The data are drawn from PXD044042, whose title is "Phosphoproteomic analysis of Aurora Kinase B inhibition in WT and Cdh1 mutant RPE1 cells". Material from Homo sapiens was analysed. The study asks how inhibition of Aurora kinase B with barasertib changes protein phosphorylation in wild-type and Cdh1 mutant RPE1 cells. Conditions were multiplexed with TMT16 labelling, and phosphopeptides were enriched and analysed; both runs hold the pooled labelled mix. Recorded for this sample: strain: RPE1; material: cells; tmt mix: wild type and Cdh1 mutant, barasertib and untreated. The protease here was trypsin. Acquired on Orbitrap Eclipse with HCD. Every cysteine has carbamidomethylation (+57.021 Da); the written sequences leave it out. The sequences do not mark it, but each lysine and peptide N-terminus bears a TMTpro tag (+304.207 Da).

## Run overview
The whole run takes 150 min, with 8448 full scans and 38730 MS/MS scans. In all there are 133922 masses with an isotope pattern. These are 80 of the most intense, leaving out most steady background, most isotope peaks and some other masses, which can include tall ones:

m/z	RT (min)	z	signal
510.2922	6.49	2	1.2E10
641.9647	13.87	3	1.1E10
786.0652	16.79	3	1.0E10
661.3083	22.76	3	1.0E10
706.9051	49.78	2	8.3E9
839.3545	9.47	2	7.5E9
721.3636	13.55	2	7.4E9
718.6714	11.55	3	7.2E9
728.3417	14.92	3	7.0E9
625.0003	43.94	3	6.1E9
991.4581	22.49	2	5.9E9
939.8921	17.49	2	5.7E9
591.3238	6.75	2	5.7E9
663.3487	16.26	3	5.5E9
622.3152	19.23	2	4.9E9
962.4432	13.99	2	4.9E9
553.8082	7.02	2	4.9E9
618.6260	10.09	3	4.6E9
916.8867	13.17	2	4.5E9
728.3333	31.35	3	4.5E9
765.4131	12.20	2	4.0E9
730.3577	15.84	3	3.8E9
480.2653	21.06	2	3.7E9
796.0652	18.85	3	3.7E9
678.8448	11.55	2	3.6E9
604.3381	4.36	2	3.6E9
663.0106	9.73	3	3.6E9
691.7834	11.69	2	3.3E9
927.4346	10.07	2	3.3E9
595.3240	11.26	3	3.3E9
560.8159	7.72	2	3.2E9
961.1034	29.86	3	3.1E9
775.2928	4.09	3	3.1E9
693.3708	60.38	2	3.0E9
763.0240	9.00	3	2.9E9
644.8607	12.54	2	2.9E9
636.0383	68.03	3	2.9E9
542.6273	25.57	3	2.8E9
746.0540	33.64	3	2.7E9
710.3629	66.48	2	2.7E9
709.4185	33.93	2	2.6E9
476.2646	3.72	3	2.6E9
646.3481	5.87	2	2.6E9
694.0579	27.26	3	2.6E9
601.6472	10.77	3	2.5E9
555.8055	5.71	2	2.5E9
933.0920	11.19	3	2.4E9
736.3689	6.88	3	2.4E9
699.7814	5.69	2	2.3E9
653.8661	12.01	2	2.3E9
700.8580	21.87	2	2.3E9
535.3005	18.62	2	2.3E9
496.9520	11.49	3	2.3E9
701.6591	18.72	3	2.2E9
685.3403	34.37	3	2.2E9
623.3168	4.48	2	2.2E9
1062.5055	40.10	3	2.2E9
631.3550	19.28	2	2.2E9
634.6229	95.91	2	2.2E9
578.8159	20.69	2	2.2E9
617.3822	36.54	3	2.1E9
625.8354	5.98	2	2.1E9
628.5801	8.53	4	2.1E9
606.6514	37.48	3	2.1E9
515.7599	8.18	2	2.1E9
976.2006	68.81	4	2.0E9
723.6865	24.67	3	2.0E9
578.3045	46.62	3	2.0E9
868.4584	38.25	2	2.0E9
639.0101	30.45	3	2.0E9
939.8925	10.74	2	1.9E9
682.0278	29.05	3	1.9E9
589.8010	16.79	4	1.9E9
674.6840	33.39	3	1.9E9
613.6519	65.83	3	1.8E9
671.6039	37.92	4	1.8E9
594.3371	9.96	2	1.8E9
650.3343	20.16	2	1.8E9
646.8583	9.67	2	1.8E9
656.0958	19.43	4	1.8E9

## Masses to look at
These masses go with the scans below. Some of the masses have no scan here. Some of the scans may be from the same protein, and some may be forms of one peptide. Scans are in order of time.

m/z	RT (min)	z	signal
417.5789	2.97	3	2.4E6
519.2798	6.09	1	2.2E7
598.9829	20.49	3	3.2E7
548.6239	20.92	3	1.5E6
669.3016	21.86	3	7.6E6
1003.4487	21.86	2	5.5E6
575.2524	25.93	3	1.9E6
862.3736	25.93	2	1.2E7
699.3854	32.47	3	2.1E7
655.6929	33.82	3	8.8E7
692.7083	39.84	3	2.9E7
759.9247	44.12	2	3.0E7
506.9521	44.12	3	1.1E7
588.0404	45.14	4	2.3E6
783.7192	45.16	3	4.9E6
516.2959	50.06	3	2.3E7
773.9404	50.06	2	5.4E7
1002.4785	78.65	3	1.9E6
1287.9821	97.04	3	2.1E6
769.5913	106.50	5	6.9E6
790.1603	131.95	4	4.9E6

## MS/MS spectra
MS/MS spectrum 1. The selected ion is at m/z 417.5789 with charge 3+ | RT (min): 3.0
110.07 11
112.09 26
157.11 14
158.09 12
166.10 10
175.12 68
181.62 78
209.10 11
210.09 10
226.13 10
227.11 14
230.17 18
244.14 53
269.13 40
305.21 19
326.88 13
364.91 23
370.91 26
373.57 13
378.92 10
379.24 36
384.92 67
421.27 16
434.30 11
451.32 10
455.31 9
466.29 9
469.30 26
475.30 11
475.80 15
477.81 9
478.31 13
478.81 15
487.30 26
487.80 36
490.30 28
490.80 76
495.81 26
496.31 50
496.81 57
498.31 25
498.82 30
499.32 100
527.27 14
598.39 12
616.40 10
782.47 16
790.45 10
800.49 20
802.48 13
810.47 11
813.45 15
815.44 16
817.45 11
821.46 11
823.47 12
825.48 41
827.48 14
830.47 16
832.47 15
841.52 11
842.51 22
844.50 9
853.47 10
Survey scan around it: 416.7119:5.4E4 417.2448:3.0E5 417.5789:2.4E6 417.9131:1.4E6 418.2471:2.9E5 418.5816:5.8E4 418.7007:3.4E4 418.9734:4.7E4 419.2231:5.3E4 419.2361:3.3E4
Proposed peptides: no peptide assigned

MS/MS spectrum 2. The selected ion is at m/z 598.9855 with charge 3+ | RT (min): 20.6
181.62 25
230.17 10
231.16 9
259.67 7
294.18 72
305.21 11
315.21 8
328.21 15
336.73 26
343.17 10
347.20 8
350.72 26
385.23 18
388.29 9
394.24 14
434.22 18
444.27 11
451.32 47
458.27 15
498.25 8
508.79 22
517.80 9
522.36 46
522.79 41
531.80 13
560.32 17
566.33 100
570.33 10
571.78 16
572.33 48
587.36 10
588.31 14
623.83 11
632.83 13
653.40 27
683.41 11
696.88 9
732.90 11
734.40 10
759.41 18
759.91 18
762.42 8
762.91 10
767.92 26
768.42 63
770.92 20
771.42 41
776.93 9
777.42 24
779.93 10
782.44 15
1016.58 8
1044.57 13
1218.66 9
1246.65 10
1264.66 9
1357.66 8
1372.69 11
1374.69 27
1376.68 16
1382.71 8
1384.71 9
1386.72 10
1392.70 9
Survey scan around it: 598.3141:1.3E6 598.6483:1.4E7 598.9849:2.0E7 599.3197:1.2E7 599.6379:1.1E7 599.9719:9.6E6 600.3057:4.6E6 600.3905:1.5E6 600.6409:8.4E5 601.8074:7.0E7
Proposed peptides: {"RGS[Phospho]LSQEMAK": 0.99}
Protein: Biorientation of chromosomes in cell division protein 1-like 1 (BOD1L1, Q8NFC6)
Annotation:
b1++ 231.16
b2++ 259.67
b3-H3PO4++ 294.18
whole tag 305.21
b3++ 343.17
b4-H3PO4++ 350.72
b5-H3PO4++ 394.24
b5-H2O++ 434.22
y1 451.32
b6-H3PO4++ 458.27
b6-H2O++ 498.25
y2 522.36
b7-H3PO4++ 522.79
parent-H3PO4+++ 566.33
b7++ 571.78
b3-H3PO4 587.36
b8-H3PO4++ 588.31
b9-H3PO4++ 623.83
y3 653.40
y4 782.44
b7-H3PO4 1044.57
b9-H3PO4 1246.65

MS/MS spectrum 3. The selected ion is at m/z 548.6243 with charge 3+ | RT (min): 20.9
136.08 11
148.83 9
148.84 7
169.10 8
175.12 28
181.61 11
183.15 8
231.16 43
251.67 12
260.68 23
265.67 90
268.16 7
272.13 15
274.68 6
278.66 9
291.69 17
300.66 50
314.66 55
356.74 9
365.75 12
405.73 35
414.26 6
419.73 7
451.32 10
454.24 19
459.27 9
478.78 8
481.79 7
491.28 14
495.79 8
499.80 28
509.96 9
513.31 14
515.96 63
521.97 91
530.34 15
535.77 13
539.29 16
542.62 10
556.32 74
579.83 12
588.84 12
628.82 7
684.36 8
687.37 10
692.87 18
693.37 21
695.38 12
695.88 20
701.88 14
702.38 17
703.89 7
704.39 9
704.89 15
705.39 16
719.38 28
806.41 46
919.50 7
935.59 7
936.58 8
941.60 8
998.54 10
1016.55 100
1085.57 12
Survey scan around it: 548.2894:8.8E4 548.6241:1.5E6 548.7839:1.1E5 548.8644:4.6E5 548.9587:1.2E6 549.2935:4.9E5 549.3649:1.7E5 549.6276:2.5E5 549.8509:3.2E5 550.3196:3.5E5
Proposed peptides: {"RS[Phospho]PLSYPAVNR": 0.99}
Protein: Dedicator of cytokinesis protein 4 (DOCK4, Q8N1I0)
Annotation:
Imm-Y 136.08
internal-PA 169.10
y1 175.12
b1++ 231.16
b2-H3PO4++ 265.67
internal-PAV 268.16
y2-NH3 272.13
y5++ 278.66
b2++ 314.66
b5-H3PO4++ 414.26
b4++ 419.73
b5-H2O++ 454.24
y4 459.27
b6-H3PO4++ 495.79
parent-H3PO4+++ 515.96
b2-H3PO4 530.34
b6-H2O++ 535.77
y5-NH3 539.29
parent-H2O+++ 542.62
y5 556.32
b8-H3PO4++ 579.83
b8++ 628.82
y6 719.38
y7 806.41
y8 919.50
y9-H2O 998.54
y9 1016.55
y10-H3PO4 1085.57

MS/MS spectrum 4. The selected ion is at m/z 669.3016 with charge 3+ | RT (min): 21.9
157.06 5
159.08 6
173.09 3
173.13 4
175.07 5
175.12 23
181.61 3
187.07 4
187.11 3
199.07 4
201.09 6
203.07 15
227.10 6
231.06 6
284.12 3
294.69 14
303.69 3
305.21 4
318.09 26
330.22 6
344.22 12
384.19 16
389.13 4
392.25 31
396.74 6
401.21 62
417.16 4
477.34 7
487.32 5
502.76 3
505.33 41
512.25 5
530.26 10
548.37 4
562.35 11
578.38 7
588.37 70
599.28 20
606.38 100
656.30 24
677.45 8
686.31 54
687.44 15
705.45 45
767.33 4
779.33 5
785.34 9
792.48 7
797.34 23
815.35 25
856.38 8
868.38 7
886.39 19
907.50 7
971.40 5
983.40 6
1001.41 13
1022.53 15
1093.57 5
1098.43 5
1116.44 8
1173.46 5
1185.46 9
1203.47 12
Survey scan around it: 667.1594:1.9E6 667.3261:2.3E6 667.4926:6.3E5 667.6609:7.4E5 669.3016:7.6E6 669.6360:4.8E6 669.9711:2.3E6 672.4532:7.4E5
Proposed peptides: {"SLTVSDDAESS[Phospho]EPER": 0.95}
Protein: Biorientation of chromosomes in cell division protein 1-like 1 (BOD1L1, Q8NFC6)
Annotation:
internal-DA-CO 159.08
internal-AE-CO 173.09
internal-SD-CO 175.07
y1 175.12
internal-DA 187.07
internal-VS 187.11
internal-AE 201.09
internal-SD 203.07
internal-EP 227.10
internal-DD 231.06
whole tag 305.21
internal-SDD 318.09
y3-NH3 384.19
internal-SDDA 389.13
b1 392.25
y3 401.21
internal-VSDD 417.16
a2 477.34
b2-H2O 487.32
b2 505.33
y4-H2O 512.25
y4 530.26
a3 578.38
b3-H2O 588.37
y5-H3PO4 599.28
b3 606.38
a4 677.45
y6-H3PO4 686.31
b4-H2O 687.44
b4 705.45
b5 792.48
y7-H3PO4 815.35
y8-H3PO4 886.39
b6 907.50
y9-H3PO4 1001.41
b7 1022.53
b8 1093.57
y10-H3PO4 1116.44
y11-H3PO4 1203.47

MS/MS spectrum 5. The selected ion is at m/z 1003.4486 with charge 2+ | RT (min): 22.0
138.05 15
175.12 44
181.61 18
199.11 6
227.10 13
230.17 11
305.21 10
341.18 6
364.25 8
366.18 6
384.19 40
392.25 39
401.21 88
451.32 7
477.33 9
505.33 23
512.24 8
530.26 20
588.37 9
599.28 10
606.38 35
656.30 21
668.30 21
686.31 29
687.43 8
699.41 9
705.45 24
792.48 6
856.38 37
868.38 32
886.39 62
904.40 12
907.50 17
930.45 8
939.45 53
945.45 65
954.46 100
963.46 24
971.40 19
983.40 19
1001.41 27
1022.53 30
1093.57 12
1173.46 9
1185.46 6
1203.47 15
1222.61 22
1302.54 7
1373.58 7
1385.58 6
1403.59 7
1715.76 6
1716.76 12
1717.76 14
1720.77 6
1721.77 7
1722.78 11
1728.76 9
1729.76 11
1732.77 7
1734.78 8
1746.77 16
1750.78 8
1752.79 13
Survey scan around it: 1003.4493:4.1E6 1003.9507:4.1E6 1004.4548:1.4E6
The same neutral mass as scan 4, at another charge and at about the same time. Recurring here: scan 4's b4, b5, b6, b7, b8, y1, y3 and y4.
Proposed peptides: {"SLTVSDDAESS[Phospho]EPER": 0.95}
Protein: Biorientation of chromosomes in cell division protein 1-like 1 (BOD1L1, Q8NFC6)
Annotation:
y1 175.12
internal-EP-CO 199.11
internal-EP 227.10
whole tag 305.21
a1 364.25
y3-NH3 384.19
b1 392.25
y3 401.21
a2 477.33
b2 505.33
y4-H2O 512.24
y4 530.26
b3-H2O 588.37
y5-H3PO4 599.28
b3 606.38
y6-H3PO4 686.31
b4-H2O 687.43
b4 705.45
b5 792.48
y8-H3PO4 886.39
b6 907.50
parent-H3PO4++ 954.46
y9-H3PO4 1001.41
b7 1022.53
b8 1093.57
y11-H3PO4 1203.47
b9 1222.61
y12-H3PO4 1302.54
y13-H3PO4 1403.59

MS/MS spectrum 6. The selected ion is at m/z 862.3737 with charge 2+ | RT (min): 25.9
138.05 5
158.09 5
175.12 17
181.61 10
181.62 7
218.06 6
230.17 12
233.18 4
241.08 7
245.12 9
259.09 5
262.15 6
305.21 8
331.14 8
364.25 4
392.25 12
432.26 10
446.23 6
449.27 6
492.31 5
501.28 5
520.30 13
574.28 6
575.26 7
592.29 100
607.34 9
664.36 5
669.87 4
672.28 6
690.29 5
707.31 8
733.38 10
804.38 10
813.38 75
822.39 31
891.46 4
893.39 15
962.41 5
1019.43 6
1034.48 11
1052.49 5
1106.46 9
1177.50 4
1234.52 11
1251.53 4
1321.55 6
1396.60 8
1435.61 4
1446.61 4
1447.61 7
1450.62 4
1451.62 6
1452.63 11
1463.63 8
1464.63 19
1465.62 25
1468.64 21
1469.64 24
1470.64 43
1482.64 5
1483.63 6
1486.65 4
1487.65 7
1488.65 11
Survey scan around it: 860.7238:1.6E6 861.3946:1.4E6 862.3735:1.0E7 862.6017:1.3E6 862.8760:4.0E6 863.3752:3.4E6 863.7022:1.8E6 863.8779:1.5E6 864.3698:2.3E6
Proposed peptides: {"SGASGS[Phospho]WDCGLSR": 0.99}
Protein: Docking protein 1 (DOK1, Q99704)
Annotation:
y1-NH3 158.09
y1 175.12
internal-CG 218.06
y2-NH3 245.12
y2 262.15
whole tag 305.21
internal-CGL 331.14
a1 364.25
b1 392.25
y4 432.26
b2 449.27
a3 492.31
b3 520.30
y5-H2O 574.28
y5-NH3 575.26
y5 592.29
b4 607.34
b5 664.36
y6-NH3 690.29
y6 707.31
b6-H3PO4 733.38
parent-H3PO4++ 813.38
y7 893.39
y8-H3PO4 962.41
y9-H3PO4 1019.43
b8-H3PO4 1034.48
y10-H3PO4 1106.46
y11-H3PO4 1177.50
y12-H3PO4 1234.52
b10-H3PO4 1251.53

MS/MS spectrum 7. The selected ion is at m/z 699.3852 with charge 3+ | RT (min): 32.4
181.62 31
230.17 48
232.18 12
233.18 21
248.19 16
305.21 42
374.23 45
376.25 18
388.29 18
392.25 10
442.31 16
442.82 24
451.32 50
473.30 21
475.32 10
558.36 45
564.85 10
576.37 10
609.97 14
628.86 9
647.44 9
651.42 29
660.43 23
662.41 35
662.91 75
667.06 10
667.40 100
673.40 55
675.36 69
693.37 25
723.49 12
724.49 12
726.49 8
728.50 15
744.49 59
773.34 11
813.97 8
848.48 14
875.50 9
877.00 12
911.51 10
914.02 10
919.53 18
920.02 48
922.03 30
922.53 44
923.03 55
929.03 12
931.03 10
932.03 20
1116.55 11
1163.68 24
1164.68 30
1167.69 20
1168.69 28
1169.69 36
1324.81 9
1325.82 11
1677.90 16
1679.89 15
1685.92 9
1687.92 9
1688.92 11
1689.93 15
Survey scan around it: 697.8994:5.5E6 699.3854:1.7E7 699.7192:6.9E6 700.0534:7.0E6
Proposed peptides: {"SVS[Phospho]DPVEDKK": 0.80, "S[Phospho]VSDPVEDKK": 0.10}
The peaks do not settle the modification site.
Protein: Biorientation of chromosomes in cell division protein 1-like 1 (BOD1L1, Q8NFC6)
Annotation for the leading candidate:
whole tag 305.21
b1 392.25
y2++ 442.31
y1 451.32
b2-H2O 473.30
y6++ 662.41
b4-H3PO4 675.36
b4 773.34

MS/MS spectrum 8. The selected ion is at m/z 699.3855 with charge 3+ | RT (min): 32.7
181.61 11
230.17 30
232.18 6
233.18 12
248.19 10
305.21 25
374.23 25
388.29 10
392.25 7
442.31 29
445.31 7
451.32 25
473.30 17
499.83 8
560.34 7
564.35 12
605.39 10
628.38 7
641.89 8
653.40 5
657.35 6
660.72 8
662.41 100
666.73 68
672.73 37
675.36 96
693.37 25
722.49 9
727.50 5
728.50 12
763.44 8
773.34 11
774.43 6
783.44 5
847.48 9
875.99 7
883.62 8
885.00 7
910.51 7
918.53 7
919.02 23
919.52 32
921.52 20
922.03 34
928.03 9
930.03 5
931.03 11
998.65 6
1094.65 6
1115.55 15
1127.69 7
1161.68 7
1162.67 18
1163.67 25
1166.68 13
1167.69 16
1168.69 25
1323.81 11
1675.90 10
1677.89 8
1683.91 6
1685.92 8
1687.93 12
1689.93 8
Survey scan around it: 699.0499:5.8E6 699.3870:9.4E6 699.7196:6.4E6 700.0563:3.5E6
Proposed peptides: {"S[Phospho]VSDPVEDKK": 0.65, "SVS[Phospho]DPVEDKK": 0.35}
The peaks do not settle the modification site.
Protein: Biorientation of chromosomes in cell division protein 1-like 1 (BOD1L1, Q8NFC6)
Annotation for the leading candidate:
whole tag 305.21
y2++ 442.31
y1 451.32
b2-H3PO4 473.30
y3++ 499.83
b3-H3PO4 560.34
y4++ 564.35
y6-H2O++ 653.40
y6++ 662.41
parent-H3PO4+++ 666.73
b4-H3PO4 675.36
y8++ 763.44
b4 773.34
b9-H3PO4++ 774.43
y2 883.62
y3 998.65
b8-H3PO4 1115.55
y4 1127.69
y6 1323.81

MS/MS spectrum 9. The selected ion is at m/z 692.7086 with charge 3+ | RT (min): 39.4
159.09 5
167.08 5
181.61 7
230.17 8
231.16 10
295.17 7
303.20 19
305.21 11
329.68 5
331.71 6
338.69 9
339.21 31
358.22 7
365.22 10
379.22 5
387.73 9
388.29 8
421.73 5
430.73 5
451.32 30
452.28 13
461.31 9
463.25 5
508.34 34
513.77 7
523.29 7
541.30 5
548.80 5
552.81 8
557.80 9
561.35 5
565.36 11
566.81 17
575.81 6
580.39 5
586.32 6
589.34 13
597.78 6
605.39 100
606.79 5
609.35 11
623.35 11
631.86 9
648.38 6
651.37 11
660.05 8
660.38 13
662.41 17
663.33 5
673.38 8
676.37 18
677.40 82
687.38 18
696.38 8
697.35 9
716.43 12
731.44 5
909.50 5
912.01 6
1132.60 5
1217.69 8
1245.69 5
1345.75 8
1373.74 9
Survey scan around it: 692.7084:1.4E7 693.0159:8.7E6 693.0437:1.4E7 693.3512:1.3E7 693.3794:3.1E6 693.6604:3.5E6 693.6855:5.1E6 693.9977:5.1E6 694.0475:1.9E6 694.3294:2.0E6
Proposed peptides: {"RFS[Phospho]PPSSSLQPGK": 0.99}
Protein: Runt-related transcription factor 2 (RUNX2, Q13950)
Annotation:
b1++ 231.16
y3++ 303.20
whole tag 305.21
b3-H3PO4++ 339.21
b4-H3PO4++ 387.73
y1 451.32
b1 461.31
y2 508.34
b7-H3PO4++ 523.29
b8-H3PO4++ 566.81
a2 580.39
y3 605.39
b8-H2O++ 606.79
b9-H3PO4++ 623.35
y10++ 651.37
parent-H3PO4+++ 660.05
parent-H3PO4+++ isotope 660.38
b9-H2O++ 663.33
b3-H3PO4 677.40
b10-H3PO4++ 687.38
y4-NH3 716.43
b8-H3PO4 1132.60
b9-H3PO4 1245.69
b10-H3PO4 1373.74

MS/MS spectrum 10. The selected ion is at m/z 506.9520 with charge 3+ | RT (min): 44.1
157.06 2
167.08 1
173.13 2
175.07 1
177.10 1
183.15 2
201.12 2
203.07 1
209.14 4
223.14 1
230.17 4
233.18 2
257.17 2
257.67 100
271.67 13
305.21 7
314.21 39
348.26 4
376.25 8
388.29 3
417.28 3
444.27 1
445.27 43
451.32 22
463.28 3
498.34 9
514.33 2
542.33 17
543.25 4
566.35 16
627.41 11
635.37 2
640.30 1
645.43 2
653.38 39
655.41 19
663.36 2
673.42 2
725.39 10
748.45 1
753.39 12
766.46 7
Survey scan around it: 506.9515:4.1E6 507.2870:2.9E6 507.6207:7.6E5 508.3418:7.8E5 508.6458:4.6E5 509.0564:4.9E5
Proposed peptides: {"AS[Phospho]PLLSDK": 0.99}
Protein: Dedicator of cytokinesis protein 4 (DOCK4, Q8N1I0)
Annotation:
internal-LS-CO 173.13
internal-SD-CO 175.07
internal-LS 201.12
internal-SD 203.07
whole tag 305.21
a1 348.26
b1 376.25
b2-H3PO4 445.27
y1 451.32
b3-H3PO4 542.33
b2 543.25
y2 566.35
y3-H2O 635.37
b3 640.30
y3 653.38
b4-H3PO4 655.41
a4 725.39
y4-H2O 748.45
b4 753.39
y4 766.46

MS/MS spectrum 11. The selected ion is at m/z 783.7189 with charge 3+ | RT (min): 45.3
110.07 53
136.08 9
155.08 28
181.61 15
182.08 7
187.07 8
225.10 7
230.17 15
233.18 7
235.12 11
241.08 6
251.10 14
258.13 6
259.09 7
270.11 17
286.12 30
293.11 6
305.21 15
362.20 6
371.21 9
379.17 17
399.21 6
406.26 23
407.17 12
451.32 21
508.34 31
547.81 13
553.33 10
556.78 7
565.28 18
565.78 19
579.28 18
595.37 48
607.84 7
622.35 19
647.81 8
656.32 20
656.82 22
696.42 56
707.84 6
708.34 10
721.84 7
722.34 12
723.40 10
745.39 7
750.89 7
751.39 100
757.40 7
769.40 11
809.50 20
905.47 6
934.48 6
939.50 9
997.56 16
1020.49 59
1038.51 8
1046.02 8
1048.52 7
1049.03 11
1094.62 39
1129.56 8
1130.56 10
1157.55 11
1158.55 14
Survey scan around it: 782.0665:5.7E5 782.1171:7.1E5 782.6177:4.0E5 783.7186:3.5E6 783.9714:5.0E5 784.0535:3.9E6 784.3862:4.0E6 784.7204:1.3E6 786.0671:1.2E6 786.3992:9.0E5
Proposed peptides: {"TFS[Phospho]EPGDHPGMLTSGK": 0.99}
Protein: Uridine-cytidine kinase 1 (UCK1, Q9HA47)
Annotation:
Imm-H 110.07
internal-PG 155.08
internal-HP 235.12
internal-PGD 270.11
internal-PGM 286.12
whole tag 305.21
internal-PGML 399.21
b1 406.26
internal-PGDH 407.17
y1 451.32
y2 508.34
y8++ 547.81
b2 553.33
b8-H3PO4++ 579.28
y3 595.37
b3-H3PO4 622.35
b10-H3PO4++ 656.32
b10-H3PO4++ isotope 656.82
y4 696.42
b11-H3PO4++ 721.84
y12++ 750.89
b4-H3PO4 751.39
y5 809.50
b6-H3PO4 905.47
y7 997.56
b7-H3PO4 1020.49
y8 1094.62
b8-H3PO4 1157.55
b8-H3PO4 isotope 1158.55

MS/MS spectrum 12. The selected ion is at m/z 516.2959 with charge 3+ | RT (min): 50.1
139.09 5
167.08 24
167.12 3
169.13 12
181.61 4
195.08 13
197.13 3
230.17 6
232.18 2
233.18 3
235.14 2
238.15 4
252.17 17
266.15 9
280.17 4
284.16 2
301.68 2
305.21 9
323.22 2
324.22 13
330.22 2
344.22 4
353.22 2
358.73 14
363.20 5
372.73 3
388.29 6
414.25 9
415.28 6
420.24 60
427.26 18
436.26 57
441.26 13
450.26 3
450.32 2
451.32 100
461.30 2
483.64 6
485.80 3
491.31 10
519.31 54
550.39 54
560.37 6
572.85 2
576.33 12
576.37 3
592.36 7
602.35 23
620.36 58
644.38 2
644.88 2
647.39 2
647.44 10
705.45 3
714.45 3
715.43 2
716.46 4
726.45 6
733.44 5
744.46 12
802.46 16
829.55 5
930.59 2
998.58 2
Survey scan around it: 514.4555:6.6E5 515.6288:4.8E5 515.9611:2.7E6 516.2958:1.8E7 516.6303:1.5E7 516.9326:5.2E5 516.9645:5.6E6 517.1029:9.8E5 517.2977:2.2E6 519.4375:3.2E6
Proposed peptides: {"DVTLS[Phospho]PVK": 0.99}
Protein: Biorientation of chromosomes in cell division protein 1-like 1 (BOD1L1, Q8NFC6)
Annotation:
internal-PV-CO 169.13
internal-PV 197.13
whole tag 305.21
y3++ 324.22
y4-H3PO4++ 358.73
y5-H3PO4++ 415.28
b1 420.24
y1 451.32
parent-H3PO4+++ 483.64
a2 491.31
b2 519.31
y2 550.39
a3 592.36
b3-H2O 602.35
b3 620.36
y3 647.44
a4 705.45
b4-H2O 715.43
y4-H3PO4 716.46
b4 733.44
b5-H3PO4 802.46
y5-H3PO4 829.55
y6-H3PO4 930.59
b7-H3PO4 998.58

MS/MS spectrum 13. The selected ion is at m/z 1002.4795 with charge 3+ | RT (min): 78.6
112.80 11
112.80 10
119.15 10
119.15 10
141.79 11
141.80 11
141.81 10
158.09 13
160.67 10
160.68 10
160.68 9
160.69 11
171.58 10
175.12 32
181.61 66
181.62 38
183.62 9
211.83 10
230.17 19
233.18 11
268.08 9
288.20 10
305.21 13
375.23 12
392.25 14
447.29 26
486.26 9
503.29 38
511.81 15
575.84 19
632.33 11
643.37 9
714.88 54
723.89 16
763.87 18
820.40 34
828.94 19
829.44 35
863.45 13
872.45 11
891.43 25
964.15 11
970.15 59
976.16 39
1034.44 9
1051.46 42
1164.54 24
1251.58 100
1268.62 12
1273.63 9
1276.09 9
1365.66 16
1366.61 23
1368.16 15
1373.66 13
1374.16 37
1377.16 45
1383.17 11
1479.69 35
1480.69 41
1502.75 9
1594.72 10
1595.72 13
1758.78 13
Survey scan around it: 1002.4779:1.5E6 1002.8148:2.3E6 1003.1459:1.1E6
Proposed peptides: {"SKS[Phospho]EQYDLDSLCAGMEQSLR": 0.95}
Protein: Serine/threonine-protein kinase LATS2 (LATS2, Q9NRM7)
Annotation:
y1-NH3 158.09
y1 175.12
y2 288.20
whole tag 305.21
y3 375.23
b1 392.25
b3-H3PO4++ 447.29
y4-NH3 486.26
y4 503.29
b4-H3PO4++ 511.81
b5-H3PO4++ 575.84
y5 632.33
b7-H3PO4++ 714.88
b7++ 763.87
y7 820.40
b9-H3PO4++ 828.94
b9-H3PO4++ isotope 829.44
b10-H3PO4++ 872.45
y8 891.43
y9-NH3 1034.44
y9 1051.46
y10 1164.54
y11 1251.58
y12 1366.61
y13 1479.69
y13 isotope 1480.69
y14 1594.72
y14 isotope 1595.72

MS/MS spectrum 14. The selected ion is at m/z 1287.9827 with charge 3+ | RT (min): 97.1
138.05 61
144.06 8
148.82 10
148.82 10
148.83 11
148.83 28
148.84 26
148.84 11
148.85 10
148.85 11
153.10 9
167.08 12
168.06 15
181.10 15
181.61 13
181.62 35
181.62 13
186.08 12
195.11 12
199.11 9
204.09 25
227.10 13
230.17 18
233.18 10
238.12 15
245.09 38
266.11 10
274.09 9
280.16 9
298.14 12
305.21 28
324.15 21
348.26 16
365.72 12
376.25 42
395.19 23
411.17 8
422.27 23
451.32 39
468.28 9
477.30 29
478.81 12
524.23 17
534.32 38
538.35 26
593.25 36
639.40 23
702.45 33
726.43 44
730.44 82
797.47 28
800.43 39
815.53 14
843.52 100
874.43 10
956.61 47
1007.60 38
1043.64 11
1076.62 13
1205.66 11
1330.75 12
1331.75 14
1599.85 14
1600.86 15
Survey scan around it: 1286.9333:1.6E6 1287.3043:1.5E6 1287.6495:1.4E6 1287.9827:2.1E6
Proposed peptides: {"ATGPVLISTADFEGPM[Oxidation]PSAPPEAES[Phospho]PLASTSK via the M+2 peak": 0.99}
Protein: Biorientation of chromosomes in cell division protein 1-like 1 (BOD1L1, Q8NFC6)
Annotation:
internal-PP 195.11
internal-PE-CO 199.11
internal-PE 227.10
internal-PM[Oxidation] 245.09
internal-PEA 298.14
whole tag 305.21
internal-PPE 324.15
a1 348.26
b1 376.25
internal-APPE 395.19
y1 451.32
b2 477.30
internal-PPEAE 524.23
b3 534.32
y2 538.35
y3 639.40
a5 702.45
y4 726.43
b5 730.44
y5 797.47
y13-H3PO4++ 800.43
a6 815.53
b6 843.52
b7 956.61
y7 1007.60
b8 1043.64
y8-H3PO4 1076.62
y9-H3PO4 1205.66
b11 1330.75
b11 isotope 1331.75
y13-H3PO4 1599.85
y13-H3PO4 isotope 1600.86

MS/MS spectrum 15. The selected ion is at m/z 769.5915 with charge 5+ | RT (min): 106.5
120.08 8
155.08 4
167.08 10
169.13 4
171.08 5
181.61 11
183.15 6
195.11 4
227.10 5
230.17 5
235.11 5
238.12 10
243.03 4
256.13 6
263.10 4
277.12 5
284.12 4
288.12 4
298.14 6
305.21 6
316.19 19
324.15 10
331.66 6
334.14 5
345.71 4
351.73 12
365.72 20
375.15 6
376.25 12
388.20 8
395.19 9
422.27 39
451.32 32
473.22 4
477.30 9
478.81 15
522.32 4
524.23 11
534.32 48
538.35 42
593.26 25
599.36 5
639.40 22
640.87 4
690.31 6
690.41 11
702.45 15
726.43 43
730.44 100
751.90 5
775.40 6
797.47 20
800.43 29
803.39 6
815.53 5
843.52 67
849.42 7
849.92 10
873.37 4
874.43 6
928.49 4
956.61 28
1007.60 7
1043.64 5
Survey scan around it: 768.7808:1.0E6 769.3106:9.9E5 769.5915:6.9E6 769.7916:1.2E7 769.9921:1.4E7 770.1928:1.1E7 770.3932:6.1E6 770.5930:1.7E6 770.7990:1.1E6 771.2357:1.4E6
Proposed peptides: {"ATGPVLISTADFEGPMPSAPPEAES[Phospho]PLASTSK": 0.90}
Protein: Biorientation of chromosomes in cell division protein 1-like 1 (BOD1L1, Q8NFC6)
Annotation:
Imm-F 120.08
internal-GP 155.08
internal-PP 195.11
internal-PE 227.10
internal-DF-CO 235.11
internal-TGP-H2O 238.12
internal-TGP 256.13
internal-DF 263.10
internal-FE 277.12
internal-EGP 284.12
internal-TAD 288.12
internal-PEA 298.14
whole tag 305.21
internal-PPE 324.15
internal-ADF 334.14
internal-STAD 375.15
b1 376.25
internal-APPE 395.19
y1 451.32
b2 477.30
internal-PPEAE 524.23
b3 534.32
y2 538.35
y3 639.40
a5 702.45
y4 726.43
b5 730.44
y12-H3PO4++ 751.90
y5 797.47
y13-H3PO4++ 800.43
a6 815.53
b6 843.52
y13++ 849.42
y13++ isotope 849.92
b7 956.61
y7 1007.60
b8 1043.64

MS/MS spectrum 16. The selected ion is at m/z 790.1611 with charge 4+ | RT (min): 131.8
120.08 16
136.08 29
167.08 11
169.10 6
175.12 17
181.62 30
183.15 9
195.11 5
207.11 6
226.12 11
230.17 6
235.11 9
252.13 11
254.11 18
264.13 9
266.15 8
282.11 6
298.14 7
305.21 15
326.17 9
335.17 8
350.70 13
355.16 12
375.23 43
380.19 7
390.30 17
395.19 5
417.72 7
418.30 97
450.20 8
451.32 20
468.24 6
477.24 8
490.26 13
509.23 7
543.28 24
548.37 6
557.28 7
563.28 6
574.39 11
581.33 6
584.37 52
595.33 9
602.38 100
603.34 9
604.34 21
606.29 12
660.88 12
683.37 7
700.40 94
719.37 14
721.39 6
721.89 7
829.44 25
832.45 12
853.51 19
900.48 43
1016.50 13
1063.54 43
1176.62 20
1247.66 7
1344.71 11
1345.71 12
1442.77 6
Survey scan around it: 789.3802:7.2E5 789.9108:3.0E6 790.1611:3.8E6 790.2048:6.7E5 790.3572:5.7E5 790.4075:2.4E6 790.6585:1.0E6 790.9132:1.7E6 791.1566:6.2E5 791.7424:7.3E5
Proposed peptides: {"LPSPPGPQELLDS[Phospho]PPALYAEPLDSLR via the M+1 peak": 0.99}
Protein: Docking protein 1 (DOK1, Q99704)
Annotation:
Imm-Y 136.08
internal-PA 169.10
y1 175.12
internal-PP 195.11
internal-YA-CO 207.11
internal-PQ 226.12
internal-YA 235.11
internal-PPG 252.13
internal-PPA 266.15
internal-AEP 298.14
whole tag 305.21
internal-PLD 326.17
y6++ 350.70
internal-PQE 355.16
y3 375.23
internal-PGPQ 380.19
a1 390.30
b1 418.30
internal-PQEL 468.24
internal-PPGPQ 477.24
y4 490.26
internal-PGPQE 509.23
a3 574.39
internal-PQELL 581.33
b3-H2O 584.37
b3 602.38
y5 603.34
internal-PPGPQE 606.29
y6-NH3 683.37
y6 700.40
y13++ 721.39
y13++ isotope 721.89
y7 829.44
b6 853.51
y8 900.48
y9 1063.54
y10 1176.62
y11 1247.66
y12 1344.71
y12 isotope 1345.71

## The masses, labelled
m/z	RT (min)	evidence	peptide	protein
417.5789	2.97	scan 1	no label	-
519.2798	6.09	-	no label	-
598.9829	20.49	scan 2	RGS[Phospho]LSQEMAK	BOD1L1
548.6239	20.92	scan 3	RS[Phospho]PLSYPAVNR	DOCK4
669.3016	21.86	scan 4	SLTVSDDAESS[Phospho]EPER	BOD1L1
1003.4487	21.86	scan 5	SLTVSDDAESS[Phospho]EPER	BOD1L1
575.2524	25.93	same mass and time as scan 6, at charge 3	SGASGS[Phospho]WDCGLSR	DOK1
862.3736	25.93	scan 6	SGASGS[Phospho]WDCGLSR	DOK1
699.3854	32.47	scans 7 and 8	SVS[Phospho]DPVEDKK (site uncertain)	BOD1L1
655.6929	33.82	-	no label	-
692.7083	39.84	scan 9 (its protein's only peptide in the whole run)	RFS[Phospho]PPSSSLQPGK	RUNX2 (rests on one peptide)
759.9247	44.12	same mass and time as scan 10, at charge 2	AS[Phospho]PLLSDK	DOCK4
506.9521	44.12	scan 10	AS[Phospho]PLLSDK	DOCK4
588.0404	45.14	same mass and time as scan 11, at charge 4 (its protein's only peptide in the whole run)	TFS[Phospho]EPGDHPGMLTSGK	UCK1 (rests on one peptide)
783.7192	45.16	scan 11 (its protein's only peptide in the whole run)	TFS[Phospho]EPGDHPGMLTSGK	UCK1 (rests on one peptide)
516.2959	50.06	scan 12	DVTLS[Phospho]PVK	BOD1L1
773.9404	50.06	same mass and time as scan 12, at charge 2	DVTLS[Phospho]PVK	BOD1L1
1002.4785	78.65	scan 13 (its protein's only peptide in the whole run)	SKS[Phospho]EQYDLDSLCAGMEQSLR	LATS2 (rests on one peptide)
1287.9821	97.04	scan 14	ATGPVLISTADFEGPM[Oxidation]PSAPPEAES[Phospho]PLASTSK via the M+2 peak	BOD1L1
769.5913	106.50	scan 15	ATGPVLISTADFEGPMPSAPPEAES[Phospho]PLASTSK	BOD1L1
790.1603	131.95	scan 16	LPSPPGPQELLDS[Phospho]PPALYAEPLDSLR via the M+1 peak	DOK1

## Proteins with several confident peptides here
- Scans 2, 4, 5, 7, 8, 12, 14 and 15: 5 peptides of Biorientation of chromosomes in cell division protein 1-like 1 (BOD1L1, Q8NFC6). These scans cover residues 1075-1084, 1527-1534, 2179-2210, 2954-2968 and 2973-2982 of its 3051 residues.
- Scans 3 and 10: 2 peptides of Dedicator of cytokinesis protein 4 (DOCK4, Q8N1I0). These scans cover residues 1630-1640 and 1699-1706 of its 1966 residues.
- Scans 6 and 16: 2 peptides of Docking protein 1 (DOK1, Q99704). These scans cover residues 279-304 and 455-467 of its 481 residues.